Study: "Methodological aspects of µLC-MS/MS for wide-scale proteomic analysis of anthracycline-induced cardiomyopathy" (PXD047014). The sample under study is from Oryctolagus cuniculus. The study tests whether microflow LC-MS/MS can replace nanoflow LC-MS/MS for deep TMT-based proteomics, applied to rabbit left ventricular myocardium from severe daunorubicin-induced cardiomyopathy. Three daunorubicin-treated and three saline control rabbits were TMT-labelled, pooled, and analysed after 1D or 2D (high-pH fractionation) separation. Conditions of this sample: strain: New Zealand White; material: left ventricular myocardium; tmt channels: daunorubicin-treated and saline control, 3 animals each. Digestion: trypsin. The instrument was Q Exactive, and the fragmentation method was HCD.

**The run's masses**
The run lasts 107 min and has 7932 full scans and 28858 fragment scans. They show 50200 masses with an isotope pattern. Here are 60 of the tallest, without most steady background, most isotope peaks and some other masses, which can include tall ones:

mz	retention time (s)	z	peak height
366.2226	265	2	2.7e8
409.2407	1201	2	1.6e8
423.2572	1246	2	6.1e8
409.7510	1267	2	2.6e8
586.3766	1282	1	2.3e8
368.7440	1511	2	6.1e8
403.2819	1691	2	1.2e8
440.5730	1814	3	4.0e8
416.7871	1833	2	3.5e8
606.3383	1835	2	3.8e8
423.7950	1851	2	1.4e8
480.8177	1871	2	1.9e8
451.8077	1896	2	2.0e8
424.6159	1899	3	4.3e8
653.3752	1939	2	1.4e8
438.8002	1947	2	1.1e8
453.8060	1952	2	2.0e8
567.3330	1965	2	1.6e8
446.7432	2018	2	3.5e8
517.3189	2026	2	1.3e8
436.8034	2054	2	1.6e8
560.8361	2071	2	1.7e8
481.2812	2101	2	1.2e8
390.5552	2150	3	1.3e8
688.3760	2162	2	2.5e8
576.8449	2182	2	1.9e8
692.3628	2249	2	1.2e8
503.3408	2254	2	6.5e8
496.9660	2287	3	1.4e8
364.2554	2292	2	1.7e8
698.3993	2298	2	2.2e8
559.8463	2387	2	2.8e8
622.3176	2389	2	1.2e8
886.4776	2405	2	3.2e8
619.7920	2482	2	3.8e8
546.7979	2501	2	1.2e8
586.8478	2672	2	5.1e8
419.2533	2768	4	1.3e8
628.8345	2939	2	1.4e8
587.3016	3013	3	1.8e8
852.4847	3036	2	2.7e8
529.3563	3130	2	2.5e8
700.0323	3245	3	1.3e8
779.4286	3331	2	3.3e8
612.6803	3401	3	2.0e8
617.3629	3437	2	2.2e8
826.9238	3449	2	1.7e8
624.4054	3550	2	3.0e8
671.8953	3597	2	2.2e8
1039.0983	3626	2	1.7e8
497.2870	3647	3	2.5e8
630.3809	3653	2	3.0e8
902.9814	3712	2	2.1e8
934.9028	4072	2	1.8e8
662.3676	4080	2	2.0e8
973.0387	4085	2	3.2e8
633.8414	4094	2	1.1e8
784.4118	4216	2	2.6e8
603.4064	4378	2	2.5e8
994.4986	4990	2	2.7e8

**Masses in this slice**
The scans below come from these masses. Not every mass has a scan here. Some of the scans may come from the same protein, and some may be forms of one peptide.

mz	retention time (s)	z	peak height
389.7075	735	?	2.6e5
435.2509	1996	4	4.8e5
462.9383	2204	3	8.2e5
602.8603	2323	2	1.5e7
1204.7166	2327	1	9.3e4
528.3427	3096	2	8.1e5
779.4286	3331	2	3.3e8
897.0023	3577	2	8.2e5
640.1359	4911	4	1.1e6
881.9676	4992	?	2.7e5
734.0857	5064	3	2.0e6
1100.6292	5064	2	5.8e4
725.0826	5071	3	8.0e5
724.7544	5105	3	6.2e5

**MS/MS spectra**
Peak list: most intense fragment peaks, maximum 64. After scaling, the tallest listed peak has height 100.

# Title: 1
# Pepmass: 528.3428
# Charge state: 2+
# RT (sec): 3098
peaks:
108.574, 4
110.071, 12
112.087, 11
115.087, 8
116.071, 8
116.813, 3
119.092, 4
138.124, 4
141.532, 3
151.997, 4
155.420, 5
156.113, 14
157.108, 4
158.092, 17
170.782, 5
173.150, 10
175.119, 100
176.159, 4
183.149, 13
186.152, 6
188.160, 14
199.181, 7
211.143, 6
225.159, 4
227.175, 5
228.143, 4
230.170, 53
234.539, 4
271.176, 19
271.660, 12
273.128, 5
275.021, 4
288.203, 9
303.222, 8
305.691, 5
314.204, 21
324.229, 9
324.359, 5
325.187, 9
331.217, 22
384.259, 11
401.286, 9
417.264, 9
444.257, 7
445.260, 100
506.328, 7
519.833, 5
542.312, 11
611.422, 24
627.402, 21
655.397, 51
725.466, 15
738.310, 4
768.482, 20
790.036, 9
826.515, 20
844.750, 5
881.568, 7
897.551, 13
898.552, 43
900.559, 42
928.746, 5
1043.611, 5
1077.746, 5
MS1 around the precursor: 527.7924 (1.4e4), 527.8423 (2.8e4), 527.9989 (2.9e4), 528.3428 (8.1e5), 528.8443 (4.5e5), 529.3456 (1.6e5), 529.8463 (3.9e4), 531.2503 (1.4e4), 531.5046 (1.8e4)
Ranking:
* (tmt)-TNPILLR (prob. 80%)
From: Glutamate carboxypeptidase 2 (FOLH1, G1TPI0), if the peptide is right
Explained peaks: 112.087 [imm(R-NH3)]; 157.108 [y1-H2O]; 158.092 [y1-NH3]; 175.119 [y1]; 183.149 [internal PI-CO]; 199.181 [internal IL-CO]; 211.143 [internal PI]; 227.175 [internal IL]; 230.170 [whole tag]; 271.176 [y2-NH3]; 288.203 [y2]; 303.222 [a1]; 324.229 [internal PIL]; 325.187 [internal NPI]; 331.217 [b1]; 384.259 [y3-NH3]; 401.286 [y3]; 417.264 [a2]; 445.260 [b2]; 519.833 [parent-NH3++]; 542.312 [b3]; 611.422 [y5]; 627.402 [a4]; 655.397 [b4]; 725.466 [y6]; 768.482 [b5]; 881.568 [b6]

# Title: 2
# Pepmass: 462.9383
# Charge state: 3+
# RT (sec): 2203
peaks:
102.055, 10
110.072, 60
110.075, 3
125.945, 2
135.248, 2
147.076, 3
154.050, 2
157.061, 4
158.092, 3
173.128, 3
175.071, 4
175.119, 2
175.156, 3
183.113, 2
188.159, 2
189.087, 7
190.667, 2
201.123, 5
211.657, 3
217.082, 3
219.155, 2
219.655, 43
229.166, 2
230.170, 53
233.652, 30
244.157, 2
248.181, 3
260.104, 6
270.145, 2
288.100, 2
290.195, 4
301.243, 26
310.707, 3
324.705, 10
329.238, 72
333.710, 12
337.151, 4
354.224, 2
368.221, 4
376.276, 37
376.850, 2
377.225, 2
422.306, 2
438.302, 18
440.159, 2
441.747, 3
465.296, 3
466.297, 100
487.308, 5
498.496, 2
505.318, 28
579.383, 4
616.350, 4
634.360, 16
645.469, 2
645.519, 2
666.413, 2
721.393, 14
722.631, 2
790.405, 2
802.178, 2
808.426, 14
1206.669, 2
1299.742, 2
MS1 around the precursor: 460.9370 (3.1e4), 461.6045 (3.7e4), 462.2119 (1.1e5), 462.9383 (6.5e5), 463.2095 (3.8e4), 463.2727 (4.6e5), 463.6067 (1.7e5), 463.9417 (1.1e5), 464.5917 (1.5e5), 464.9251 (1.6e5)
Ranking:
* (tmt)-VHLSSEEK(tmt) (prob. 99%)
From: Hemoglobin subunit beta-1/2 (HBB1, P02057) (or a close relative)
Explained peaks: 102.055 [imm(E)]; 110.072 [imm(H)]; 147.076 [internal SS-CO]; 157.061 [internal SS-H2O]; 173.128 [internal LS-CO]; 175.071 [internal SS]; 183.113 [internal LS-H2O]; 189.087 [internal SE-CO]; 201.123 [internal LS]; 217.082 [internal SE]; 230.170 [whole tag]; 233.652 [b2++]; 244.157 [y2-H2O++]; 270.145 [y5+++]; 290.195 [b3++]; 301.243 [a1]; 324.705 [b4-H2O++]; 329.238 [b1]; 333.710 [b4++]; 368.221 [b5-H2O++]; 376.276 [y1]; 377.225 [b5++]; 438.302 [a2]; 441.747 [b6++]; 466.297 [b2]; 487.308 [y2-H2O]; 505.318 [y2]; 579.383 [b3]; 616.350 [y3-H2O]; 634.360 [y3]; 666.413 [b4]; 721.393 [y4]; 808.426 [y5]

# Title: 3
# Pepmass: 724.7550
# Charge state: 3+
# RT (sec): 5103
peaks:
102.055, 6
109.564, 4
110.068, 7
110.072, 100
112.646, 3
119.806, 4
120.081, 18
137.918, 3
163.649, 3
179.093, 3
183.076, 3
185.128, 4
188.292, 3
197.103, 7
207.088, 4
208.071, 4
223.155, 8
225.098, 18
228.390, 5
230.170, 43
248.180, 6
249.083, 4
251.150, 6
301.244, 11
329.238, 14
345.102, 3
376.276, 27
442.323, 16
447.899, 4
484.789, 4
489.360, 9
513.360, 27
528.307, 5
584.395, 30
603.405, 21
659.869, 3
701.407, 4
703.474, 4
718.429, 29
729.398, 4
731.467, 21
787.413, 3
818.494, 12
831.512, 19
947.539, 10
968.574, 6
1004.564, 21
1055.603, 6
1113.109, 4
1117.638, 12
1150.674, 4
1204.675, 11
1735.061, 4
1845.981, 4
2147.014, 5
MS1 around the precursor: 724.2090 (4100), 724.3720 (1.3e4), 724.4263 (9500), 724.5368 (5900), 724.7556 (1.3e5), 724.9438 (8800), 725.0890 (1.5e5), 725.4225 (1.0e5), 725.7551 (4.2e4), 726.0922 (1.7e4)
Ranking:
* (tmt)-VLAAFSEGLSHLDNLK(tmt) (prob. 99%)
From: Hemoglobin subunit beta-1/2 (HBB1, P02057) (or a close relative)
Explained peaks: 102.055 [imm(E)]; 110.072 [imm(H)]; 120.081 [imm(F)]; 185.128 [internal LA]; 197.103 [internal SH-CO]; 207.088 [internal SH-H2O]; 223.155 [internal HL-CO]; 225.098 [internal SH]; 230.170 [whole tag]; 251.150 [internal HL]; 301.244 [a1]; 329.238 [b1]; 376.276 [y1]; 442.323 [b2]; 484.789 [y6++]; 489.360 [y2]; 513.360 [b3]; 528.307 [y7++]; 584.395 [b4]; 603.405 [y3]; 701.407 [y4-NH3]; 703.474 [a5]; 718.429 [y4]; 731.467 [b5]; 818.494 [b6]; 831.512 [y5]; 947.539 [b7]; 968.574 [y6]; 1004.564 [b8]; 1055.603 [y7]; 1117.638 [b9]; 1150.674 [y8-H2O]; 1204.675 [b10]

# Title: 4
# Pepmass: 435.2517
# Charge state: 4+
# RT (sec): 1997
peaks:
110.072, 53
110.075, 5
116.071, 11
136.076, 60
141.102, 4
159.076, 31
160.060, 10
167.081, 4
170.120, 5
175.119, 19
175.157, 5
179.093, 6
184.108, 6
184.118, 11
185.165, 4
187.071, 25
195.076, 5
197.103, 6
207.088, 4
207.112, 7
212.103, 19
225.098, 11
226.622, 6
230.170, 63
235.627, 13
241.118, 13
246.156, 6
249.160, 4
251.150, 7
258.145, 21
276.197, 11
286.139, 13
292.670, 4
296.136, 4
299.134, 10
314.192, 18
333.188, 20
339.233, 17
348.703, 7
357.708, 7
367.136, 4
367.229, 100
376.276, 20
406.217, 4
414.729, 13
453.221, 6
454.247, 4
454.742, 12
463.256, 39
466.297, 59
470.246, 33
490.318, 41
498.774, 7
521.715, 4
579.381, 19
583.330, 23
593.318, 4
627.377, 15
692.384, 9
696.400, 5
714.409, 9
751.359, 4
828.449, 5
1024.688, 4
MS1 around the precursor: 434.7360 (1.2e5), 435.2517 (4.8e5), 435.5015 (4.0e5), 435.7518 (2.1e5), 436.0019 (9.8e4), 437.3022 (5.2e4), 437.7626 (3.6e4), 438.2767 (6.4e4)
Ranking:
* (tmt)-HVIYAPNSHNK(tmt) (prob. 99%)
From: Glutamate carboxypeptidase 2 (FOLH1, G1TPI0)
Explained peaks: 110.072 [imm(H)]; 136.076 [imm(Y)]; 184.108 [internal PN-CO]; 184.118 [b1++]; 197.103 [internal SH-CO]; 207.088 [internal SH-H2O]; 212.103 [internal PN]; 225.098 [internal SH]; 230.170 [whole tag]; 299.134 [internal PNS]; 314.192 [y3++]; 339.233 [a1]; 348.703 [y4-H2O++]; 357.708 [y4++]; 367.229 [b1]; 376.276 [y1]; 406.217 [y5-NH3++]; 414.729 [y5++]; 454.247 [y6-H2O++]; 454.742 [y6-NH3++]; 463.256 [y6++]; 466.297 [b2]; 490.318 [y2]; 498.774 [y7++]; 579.381 [b3]; 627.377 [y3]; 696.400 [y4-H2O]; 714.409 [y4]; 828.449 [y5]

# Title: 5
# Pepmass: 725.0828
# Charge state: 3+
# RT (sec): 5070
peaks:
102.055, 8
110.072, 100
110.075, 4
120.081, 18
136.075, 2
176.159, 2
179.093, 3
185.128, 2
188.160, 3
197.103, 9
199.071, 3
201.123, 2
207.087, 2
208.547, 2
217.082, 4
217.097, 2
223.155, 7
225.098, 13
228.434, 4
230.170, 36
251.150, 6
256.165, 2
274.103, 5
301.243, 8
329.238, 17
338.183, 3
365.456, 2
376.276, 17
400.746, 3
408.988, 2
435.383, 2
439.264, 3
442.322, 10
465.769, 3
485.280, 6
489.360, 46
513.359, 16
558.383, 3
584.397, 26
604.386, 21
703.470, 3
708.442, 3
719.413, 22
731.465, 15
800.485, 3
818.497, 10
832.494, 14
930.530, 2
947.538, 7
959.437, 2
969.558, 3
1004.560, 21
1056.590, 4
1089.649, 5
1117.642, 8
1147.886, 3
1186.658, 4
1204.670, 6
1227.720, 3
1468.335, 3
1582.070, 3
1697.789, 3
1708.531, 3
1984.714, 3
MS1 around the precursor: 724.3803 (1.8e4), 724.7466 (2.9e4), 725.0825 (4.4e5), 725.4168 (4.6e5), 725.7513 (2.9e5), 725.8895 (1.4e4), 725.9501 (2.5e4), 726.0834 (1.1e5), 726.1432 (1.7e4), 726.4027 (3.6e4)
Against scan 3, this peptide measures about 0.98 Da heavier. Recurring here: that scan's b5, b6, b7, b8, b9, b10, y1 and y2. Shifted by that mass, divided by the ion's charge: scan 3's y3 to 604.386, y4 to 719.413, y5 to 832.494, y6 to 969.558, y6++ to 485.280.
Ranking:
* (tmt)-VLAAFSEGLSHLDN(deam)LK(tmt) (prob. 99%)
From: Hemoglobin subunit beta-1/2 (HBB1, P02057) (or a close relative)
Explained peaks: 102.055 [imm(E)]; 110.072 [imm(H)]; 120.081 [imm(F)]; 185.128 [internal LA]; 197.103 [internal SH-CO]; 199.071 [internal SE-H2O]; 201.123 [internal LS]; 207.087 [internal SH-H2O]; 217.082 [internal SE]; 223.155 [internal HL-CO]; 225.098 [internal SH]; 230.170 [whole tag]; 251.150 [internal HL]; 256.165 [internal LAA]; 274.103 [internal SEG]; 301.243 [a1]; 329.238 [b1]; 338.183 [internal LSH]; 376.276 [y1]; 442.322 [b2]; 485.280 [y6++]; 489.360 [y2]; 513.359 [b3]; 584.397 [b4]; 604.386 [y3]; 703.470 [a5]; 719.413 [y4]; 731.465 [b5]; 800.485 [b6-H2O]; 818.497 [b6]; 832.494 [y5]; 947.538 [b7]; 969.558 [y6]; 1004.560 [b8]; 1056.590 [y7]; 1089.649 [a9]; 1117.642 [b9]; 1186.658 [b10-H2O]; 1204.670 [b10]

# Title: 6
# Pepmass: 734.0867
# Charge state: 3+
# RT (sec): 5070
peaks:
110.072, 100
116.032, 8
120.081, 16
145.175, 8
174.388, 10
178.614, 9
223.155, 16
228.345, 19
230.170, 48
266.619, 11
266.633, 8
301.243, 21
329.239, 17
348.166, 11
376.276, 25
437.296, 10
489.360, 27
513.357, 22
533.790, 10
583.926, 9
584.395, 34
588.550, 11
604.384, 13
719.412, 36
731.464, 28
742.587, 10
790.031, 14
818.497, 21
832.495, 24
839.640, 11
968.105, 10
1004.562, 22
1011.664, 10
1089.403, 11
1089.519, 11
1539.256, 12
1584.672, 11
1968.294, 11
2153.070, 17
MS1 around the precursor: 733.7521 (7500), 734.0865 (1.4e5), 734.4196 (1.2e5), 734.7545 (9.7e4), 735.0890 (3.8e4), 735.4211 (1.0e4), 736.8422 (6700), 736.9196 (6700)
Ranking:
* (tmt)-VLAAFSEGLNHLDN(deam)LK(tmt) (prob. 99%)
From: a variant or close relative of Hemoglobin subunit beta-1/2 (HBB1, P02057)
Explained peaks: 110.072 [imm(H)]; 120.081 [imm(F)]; 230.170 [whole tag]; 301.243 [a1]; 329.239 [b1]; 376.276 [y1]; 489.360 [y2]; 513.357 [b3]; 533.790 [y7-NH3++]; 584.395 [b4]; 604.384 [y3]; 719.412 [y4]; 731.464 [b5]; 818.497 [b6]; 832.495 [y5]; 1004.562 [b8]

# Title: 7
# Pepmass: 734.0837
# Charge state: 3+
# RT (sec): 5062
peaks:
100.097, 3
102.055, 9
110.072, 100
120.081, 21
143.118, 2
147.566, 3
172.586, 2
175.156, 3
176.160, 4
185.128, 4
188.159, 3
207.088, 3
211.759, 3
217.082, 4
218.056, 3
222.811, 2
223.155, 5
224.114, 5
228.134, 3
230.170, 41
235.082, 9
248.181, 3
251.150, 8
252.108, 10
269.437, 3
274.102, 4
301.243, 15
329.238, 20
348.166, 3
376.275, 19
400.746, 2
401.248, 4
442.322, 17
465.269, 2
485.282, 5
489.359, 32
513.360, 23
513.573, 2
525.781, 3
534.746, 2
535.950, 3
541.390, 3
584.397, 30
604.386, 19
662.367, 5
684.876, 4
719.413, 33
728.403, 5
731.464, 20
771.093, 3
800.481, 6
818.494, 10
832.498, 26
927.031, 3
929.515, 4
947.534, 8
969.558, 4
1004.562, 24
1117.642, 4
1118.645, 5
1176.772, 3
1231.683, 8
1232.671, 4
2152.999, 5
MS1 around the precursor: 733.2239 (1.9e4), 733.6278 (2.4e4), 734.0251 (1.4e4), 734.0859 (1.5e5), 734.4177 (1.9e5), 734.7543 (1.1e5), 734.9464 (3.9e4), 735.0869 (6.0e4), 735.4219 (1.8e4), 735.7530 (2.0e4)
Same precursor as scan 6 and at about the same time. The peaks in common include that scan's b5, b6, b8, y1, y2, y3, y4 and y5.
Ranking:
* (tmt)-VLAAFSEGLNHLDN(deam)LK(tmt) (prob. 99%)
From: a variant or close relative of Hemoglobin subunit beta-1/2 (HBB1, P02057)
Explained peaks: 102.055 [imm(E)]; 110.072 [imm(H)]; 120.081 [imm(F)]; 185.128 [internal LA]; 217.082 [internal SE]; 223.155 [internal HL-CO]; 224.114 [internal NH-CO]; 228.134 [internal LN]; 230.170 [whole tag]; 251.150 [internal HL]; 252.108 [internal NH]; 274.102 [internal SEG]; 301.243 [a1]; 329.238 [b1]; 376.275 [y1]; 442.322 [b2]; 485.282 [y6++]; 489.359 [y2]; 513.360 [b3]; 584.397 [b4]; 604.386 [y3]; 684.876 [b11++]; 719.413 [y4]; 728.403 [parent-NH3+++]; 731.464 [b5]; 800.481 [b6-H2O]; 818.494 [b6]; 832.498 [y5]; 947.534 [b7]; 969.558 [y6]; 1004.562 [b8]; 1117.642 [b9]; 1118.645 [b9 M+1]; 1231.683 [b10]

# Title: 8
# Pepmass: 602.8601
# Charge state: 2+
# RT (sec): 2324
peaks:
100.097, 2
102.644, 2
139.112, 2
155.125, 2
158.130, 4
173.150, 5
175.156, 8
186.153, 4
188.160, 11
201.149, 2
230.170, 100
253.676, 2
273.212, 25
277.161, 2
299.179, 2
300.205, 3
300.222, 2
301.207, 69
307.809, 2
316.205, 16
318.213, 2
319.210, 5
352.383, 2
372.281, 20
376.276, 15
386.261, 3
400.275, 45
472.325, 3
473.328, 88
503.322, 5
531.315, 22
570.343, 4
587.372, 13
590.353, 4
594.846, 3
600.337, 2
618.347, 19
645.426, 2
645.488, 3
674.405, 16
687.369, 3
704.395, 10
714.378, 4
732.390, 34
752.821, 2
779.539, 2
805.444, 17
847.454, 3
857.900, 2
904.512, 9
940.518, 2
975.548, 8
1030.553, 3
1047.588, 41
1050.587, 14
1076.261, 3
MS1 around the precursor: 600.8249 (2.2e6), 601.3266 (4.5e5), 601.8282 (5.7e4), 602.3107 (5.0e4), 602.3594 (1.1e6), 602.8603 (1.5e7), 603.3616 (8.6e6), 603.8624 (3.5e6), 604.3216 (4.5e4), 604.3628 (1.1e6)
Ranking:
* (tmt)-AVMSNPK(tmt) (prob. 99%)
From: a variant or close relative of Hemoglobin subunit beta-1/2 (HBB1, P02057)
Explained peaks: 230.170 [whole tag]; 273.212 [a1]; 301.207 [b1]; 372.281 [a2]; 376.276 [y1]; 400.275 [b2]; 473.328 [y2]; 503.322 [a3]; 531.315 [b3]; 570.343 [y3-NH3]; 587.372 [y3]; 590.353 [a4]; 600.337 [b4-H2O]; 618.347 [b4]; 674.405 [y4]; 704.395 [a5]; 714.378 [b5-H2O]; 732.390 [b5]; 805.444 [y5]; 904.512 [y6]

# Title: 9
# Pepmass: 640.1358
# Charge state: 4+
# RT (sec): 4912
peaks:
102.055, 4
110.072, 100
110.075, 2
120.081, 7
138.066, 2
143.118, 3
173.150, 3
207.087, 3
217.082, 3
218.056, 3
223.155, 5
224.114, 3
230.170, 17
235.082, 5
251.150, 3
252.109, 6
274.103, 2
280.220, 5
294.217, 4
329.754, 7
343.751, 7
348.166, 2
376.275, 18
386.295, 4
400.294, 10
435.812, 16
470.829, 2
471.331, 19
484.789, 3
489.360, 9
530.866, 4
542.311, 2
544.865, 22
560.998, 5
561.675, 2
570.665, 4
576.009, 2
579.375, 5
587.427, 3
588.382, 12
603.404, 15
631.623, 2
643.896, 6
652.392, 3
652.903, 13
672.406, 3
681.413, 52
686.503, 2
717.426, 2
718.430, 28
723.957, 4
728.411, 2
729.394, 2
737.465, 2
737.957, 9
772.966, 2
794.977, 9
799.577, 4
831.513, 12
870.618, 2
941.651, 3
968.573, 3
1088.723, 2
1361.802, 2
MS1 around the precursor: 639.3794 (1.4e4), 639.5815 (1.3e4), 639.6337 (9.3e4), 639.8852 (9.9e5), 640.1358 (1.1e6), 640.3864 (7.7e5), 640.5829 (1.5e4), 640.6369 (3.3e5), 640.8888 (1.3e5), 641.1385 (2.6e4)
Ranking:
* (tmt)-K(tmt)VLAAFSEGLNHLDNLK(tmt) at M+1 (prob. 99%)
From: a variant or close relative of Hemoglobin subunit beta-1/2 (HBB1, P02057)
Explained peaks: 102.055 [imm(E)]; 110.072 [imm(H)]; 120.081 [imm(F)]; 217.082 [internal SE]; 223.155 [internal HL-CO]; 224.114 [internal NH-CO]; 230.170 [whole tag]; 251.150 [internal HL]; 252.109 [internal NH]; 274.103 [internal SEG]; 294.217 [b1++]; 343.751 [b2++]; 376.275 [y1]; 400.294 [b3++]; 435.812 [b4++]; 471.331 [b5++]; 484.789 [y6++]; 489.360 [y2]; 544.865 [b6++]; 576.009 [b12+++]; 579.375 [b7-H2O++]; 587.427 [b1]; 588.382 [b7++]; 603.404 [y3]; 643.896 [b8-H2O++]; 652.903 [b8++]; 672.406 [b9-H2O++]; 681.413 [b9++]; 686.503 [b2]; 718.430 [y4]; 737.957 [b10++]; 794.977 [b11++]; 799.577 [b3]; 831.513 [y5]; 870.618 [b4]; 941.651 [b5]; 968.573 [y6]; 1088.723 [b6]

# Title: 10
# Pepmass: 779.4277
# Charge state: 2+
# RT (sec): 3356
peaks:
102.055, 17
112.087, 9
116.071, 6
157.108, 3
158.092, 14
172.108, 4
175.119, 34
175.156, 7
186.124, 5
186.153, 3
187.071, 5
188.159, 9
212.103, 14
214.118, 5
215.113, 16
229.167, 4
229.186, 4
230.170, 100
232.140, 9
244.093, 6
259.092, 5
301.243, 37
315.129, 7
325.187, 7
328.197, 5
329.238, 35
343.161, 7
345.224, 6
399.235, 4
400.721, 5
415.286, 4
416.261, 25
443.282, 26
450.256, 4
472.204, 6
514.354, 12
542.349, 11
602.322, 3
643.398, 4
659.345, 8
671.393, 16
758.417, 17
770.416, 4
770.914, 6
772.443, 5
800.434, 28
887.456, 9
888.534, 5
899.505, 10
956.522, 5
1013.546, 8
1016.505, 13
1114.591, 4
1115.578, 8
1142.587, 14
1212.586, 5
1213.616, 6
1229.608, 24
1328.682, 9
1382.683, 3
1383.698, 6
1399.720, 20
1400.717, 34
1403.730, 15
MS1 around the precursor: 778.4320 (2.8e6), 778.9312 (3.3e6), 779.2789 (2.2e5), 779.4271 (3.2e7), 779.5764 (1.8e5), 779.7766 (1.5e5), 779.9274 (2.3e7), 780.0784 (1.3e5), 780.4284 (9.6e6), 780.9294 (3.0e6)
Ranking:
* (tmt)-VNVEEVGGEALGR (prob. 99%)
From: Hemoglobin subunit beta-1/2 (HBB1, P02057) (or a close relative)
Explained peaks: 102.055 [imm(E)]; 112.087 [imm(R-NH3)]; 157.108 [y1-H2O]; 158.092 [y1-NH3]; 175.119 [y1]; 186.124 [internal NV-CO]; 187.071 [internal GE]; 214.118 [internal NV]; 215.113 [y2-NH3]; 230.170 [whole tag]; 232.140 [y2]; 244.093 [internal GGE]; 259.092 [internal EE]; 301.243 [a1]; 315.129 [internal GGEA]; 328.197 [y3-NH3]; 329.238 [b1]; 343.161 [internal NVE]; 345.224 [y3]; 399.235 [y4-NH3]; 415.286 [a2]; 416.261 [y4]; 443.282 [b2]; 472.204 [internal NVEE]; 514.354 [a3]; 542.349 [b3]; 602.322 [y6]; 643.398 [a4]; 659.345 [y7]; 671.393 [b4]; 758.417 [y8]; 770.416 [parent-H2O++]; 770.914 [parent-NH3++]; 772.443 [a5]; 800.434 [b5]; 887.456 [y9]; 899.505 [b6]; 956.522 [b7]; 1013.546 [b8]; 1016.505 [y10]; 1114.591 [a9]; 1115.578 [y11]; 1142.587 [b9]; 1212.586 [y12-NH3]; 1213.616 [b10]; 1229.608 [y12]

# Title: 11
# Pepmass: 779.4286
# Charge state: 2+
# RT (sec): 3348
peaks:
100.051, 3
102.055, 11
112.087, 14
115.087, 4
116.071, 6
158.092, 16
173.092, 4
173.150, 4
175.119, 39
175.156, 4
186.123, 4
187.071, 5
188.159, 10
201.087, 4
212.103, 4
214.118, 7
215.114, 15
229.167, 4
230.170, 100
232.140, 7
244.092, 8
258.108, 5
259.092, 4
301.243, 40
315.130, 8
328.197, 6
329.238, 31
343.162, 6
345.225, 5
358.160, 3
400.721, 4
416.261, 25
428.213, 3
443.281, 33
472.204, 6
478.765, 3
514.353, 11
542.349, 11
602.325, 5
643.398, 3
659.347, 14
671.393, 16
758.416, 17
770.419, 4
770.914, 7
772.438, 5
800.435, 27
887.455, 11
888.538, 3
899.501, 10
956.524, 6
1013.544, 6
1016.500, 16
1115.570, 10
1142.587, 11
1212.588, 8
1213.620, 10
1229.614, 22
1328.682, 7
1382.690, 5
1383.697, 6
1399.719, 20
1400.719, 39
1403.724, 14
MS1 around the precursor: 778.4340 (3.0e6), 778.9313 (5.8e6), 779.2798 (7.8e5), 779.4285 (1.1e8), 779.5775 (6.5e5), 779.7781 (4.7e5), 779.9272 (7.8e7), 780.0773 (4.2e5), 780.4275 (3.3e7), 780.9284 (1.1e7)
Same precursor as scan 10 and at about the same time. The peaks in common include that scan's y4, y6, y7, y8, y9, y10, y11 and y12.
Ranking:
* (tmt)-VNVEEVGGEALGR (prob. 99%)
From: Hemoglobin subunit beta-1/2 (HBB1, P02057) (or a close relative)
Explained peaks: 102.055 [imm(E)]; 112.087 [imm(R-NH3)]; 158.092 [y1-NH3]; 173.092 [internal EA-CO]; 175.119 [y1]; 186.123 [internal NV-CO]; 187.071 [internal GE]; 201.087 [internal EA]; 214.118 [internal NV]; 215.114 [y2-NH3]; 230.170 [whole tag]; 232.140 [y2]; 244.092 [internal GGE]; 258.108 [internal GEA]; 259.092 [internal EE]; 301.243 [a1]; 315.130 [internal GGEA]; 328.197 [y3-NH3]; 329.238 [b1]; 343.162 [internal NVE]; 345.225 [y3]; 358.160 [internal VEE]; 416.261 [y4]; 443.281 [b2]; 472.204 [internal NVEE]; 514.353 [a3]; 542.349 [b3]; 602.325 [y6]; 643.398 [a4]; 659.347 [y7]; 671.393 [b4]; 758.416 [y8]; 770.419 [parent-H2O++]; 770.914 [parent-NH3++]; 772.438 [a5]; 800.435 [b5]; 887.455 [y9]; 899.501 [b6]; 956.524 [b7]; 1013.544 [b8]; 1016.500 [y10]; 1115.570 [y11]; 1142.587 [b9]; 1212.588 [y12-NH3]; 1213.620 [b10]; 1229.614 [y12]

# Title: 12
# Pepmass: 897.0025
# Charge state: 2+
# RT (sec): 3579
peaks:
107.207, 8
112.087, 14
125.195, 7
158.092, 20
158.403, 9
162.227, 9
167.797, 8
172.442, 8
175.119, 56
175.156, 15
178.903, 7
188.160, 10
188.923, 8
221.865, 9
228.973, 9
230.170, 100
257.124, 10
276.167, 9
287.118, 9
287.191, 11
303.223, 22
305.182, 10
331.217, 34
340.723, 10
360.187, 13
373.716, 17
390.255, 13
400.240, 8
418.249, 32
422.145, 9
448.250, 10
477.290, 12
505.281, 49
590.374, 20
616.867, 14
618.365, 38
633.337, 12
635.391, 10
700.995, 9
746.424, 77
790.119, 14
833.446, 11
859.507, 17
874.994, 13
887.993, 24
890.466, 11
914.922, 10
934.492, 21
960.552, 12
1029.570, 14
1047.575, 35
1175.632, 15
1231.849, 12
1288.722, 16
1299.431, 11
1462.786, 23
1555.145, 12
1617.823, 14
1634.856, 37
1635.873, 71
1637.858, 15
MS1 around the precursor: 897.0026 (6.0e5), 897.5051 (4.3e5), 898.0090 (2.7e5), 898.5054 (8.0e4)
Ranking:
* (tmt)-TSSLQITSIANATTR (prob. 95%)
From: Hydroxyacyl-coenzyme A dehydrogenase, mitochondrial (HADH, A0A5F9CYQ8)
Explained peaks: 112.087 [imm(R-NH3)]; 158.092 [y1-NH3]; 175.119 [y1]; 230.170 [whole tag]; 257.124 [internal ANA]; 276.167 [y2]; 303.223 [a1]; 331.217 [b1]; 360.187 [y3-NH3]; 390.255 [a2]; 400.240 [b2-H2O]; 418.249 [b2]; 448.250 [y4]; 477.290 [a3]; 505.281 [b3]; 590.374 [a4]; 618.365 [b4]; 746.424 [b5]; 833.446 [y8]; 859.507 [b6]; 887.993 [parent-H2O++]; 934.492 [y9]; 960.552 [b7]; 1029.570 [b8-H2O]; 1175.632 [y11]; 1288.722 [y12]; 1462.786 [y14]

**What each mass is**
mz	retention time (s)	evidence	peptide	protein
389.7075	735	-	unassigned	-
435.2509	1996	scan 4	(tmt)-HVIYAPNSHNK(tmt)	FOLH1
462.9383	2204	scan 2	(tmt)-VHLSSEEK(tmt)	HBB1 (or a close relative)
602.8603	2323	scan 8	(tmt)-AVMSNPK(tmt)	a variant or close relative of HBB1
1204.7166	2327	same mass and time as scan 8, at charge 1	(tmt)-AVMSNPK(tmt)	a variant or close relative of HBB1
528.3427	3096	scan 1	(tmt)-TNPILLR (uncertain)	FOLH1, if the peptide is right
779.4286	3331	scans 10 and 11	(tmt)-VNVEEVGGEALGR	HBB1 (or a close relative)
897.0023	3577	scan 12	(tmt)-TSSLQITSIANATTR	HADH
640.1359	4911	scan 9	(tmt)-K(tmt)VLAAFSEGLNHLDNLK(tmt) at M+1	a variant or close relative of HBB1
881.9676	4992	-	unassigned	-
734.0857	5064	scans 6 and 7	(tmt)-VLAAFSEGLNHLDN(deam)LK(tmt)	a variant or close relative of HBB1
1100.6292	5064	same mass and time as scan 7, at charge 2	(tmt)-VLAAFSEGLNHLDN(deam)LK(tmt)	a variant or close relative of HBB1
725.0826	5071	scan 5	(tmt)-VLAAFSEGLSHLDN(deam)LK(tmt)	HBB1 (or a close relative)
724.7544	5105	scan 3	(tmt)-VLAAFSEGLSHLDNLK(tmt)	HBB1 (or a close relative)

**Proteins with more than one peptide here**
- Scans 2, 3, 5, 6, 7, 8, 9, 10 and 11: 6 peptides of Hemoglobin subunit beta-1/2 (HBB1, P02057) or of its close relatives.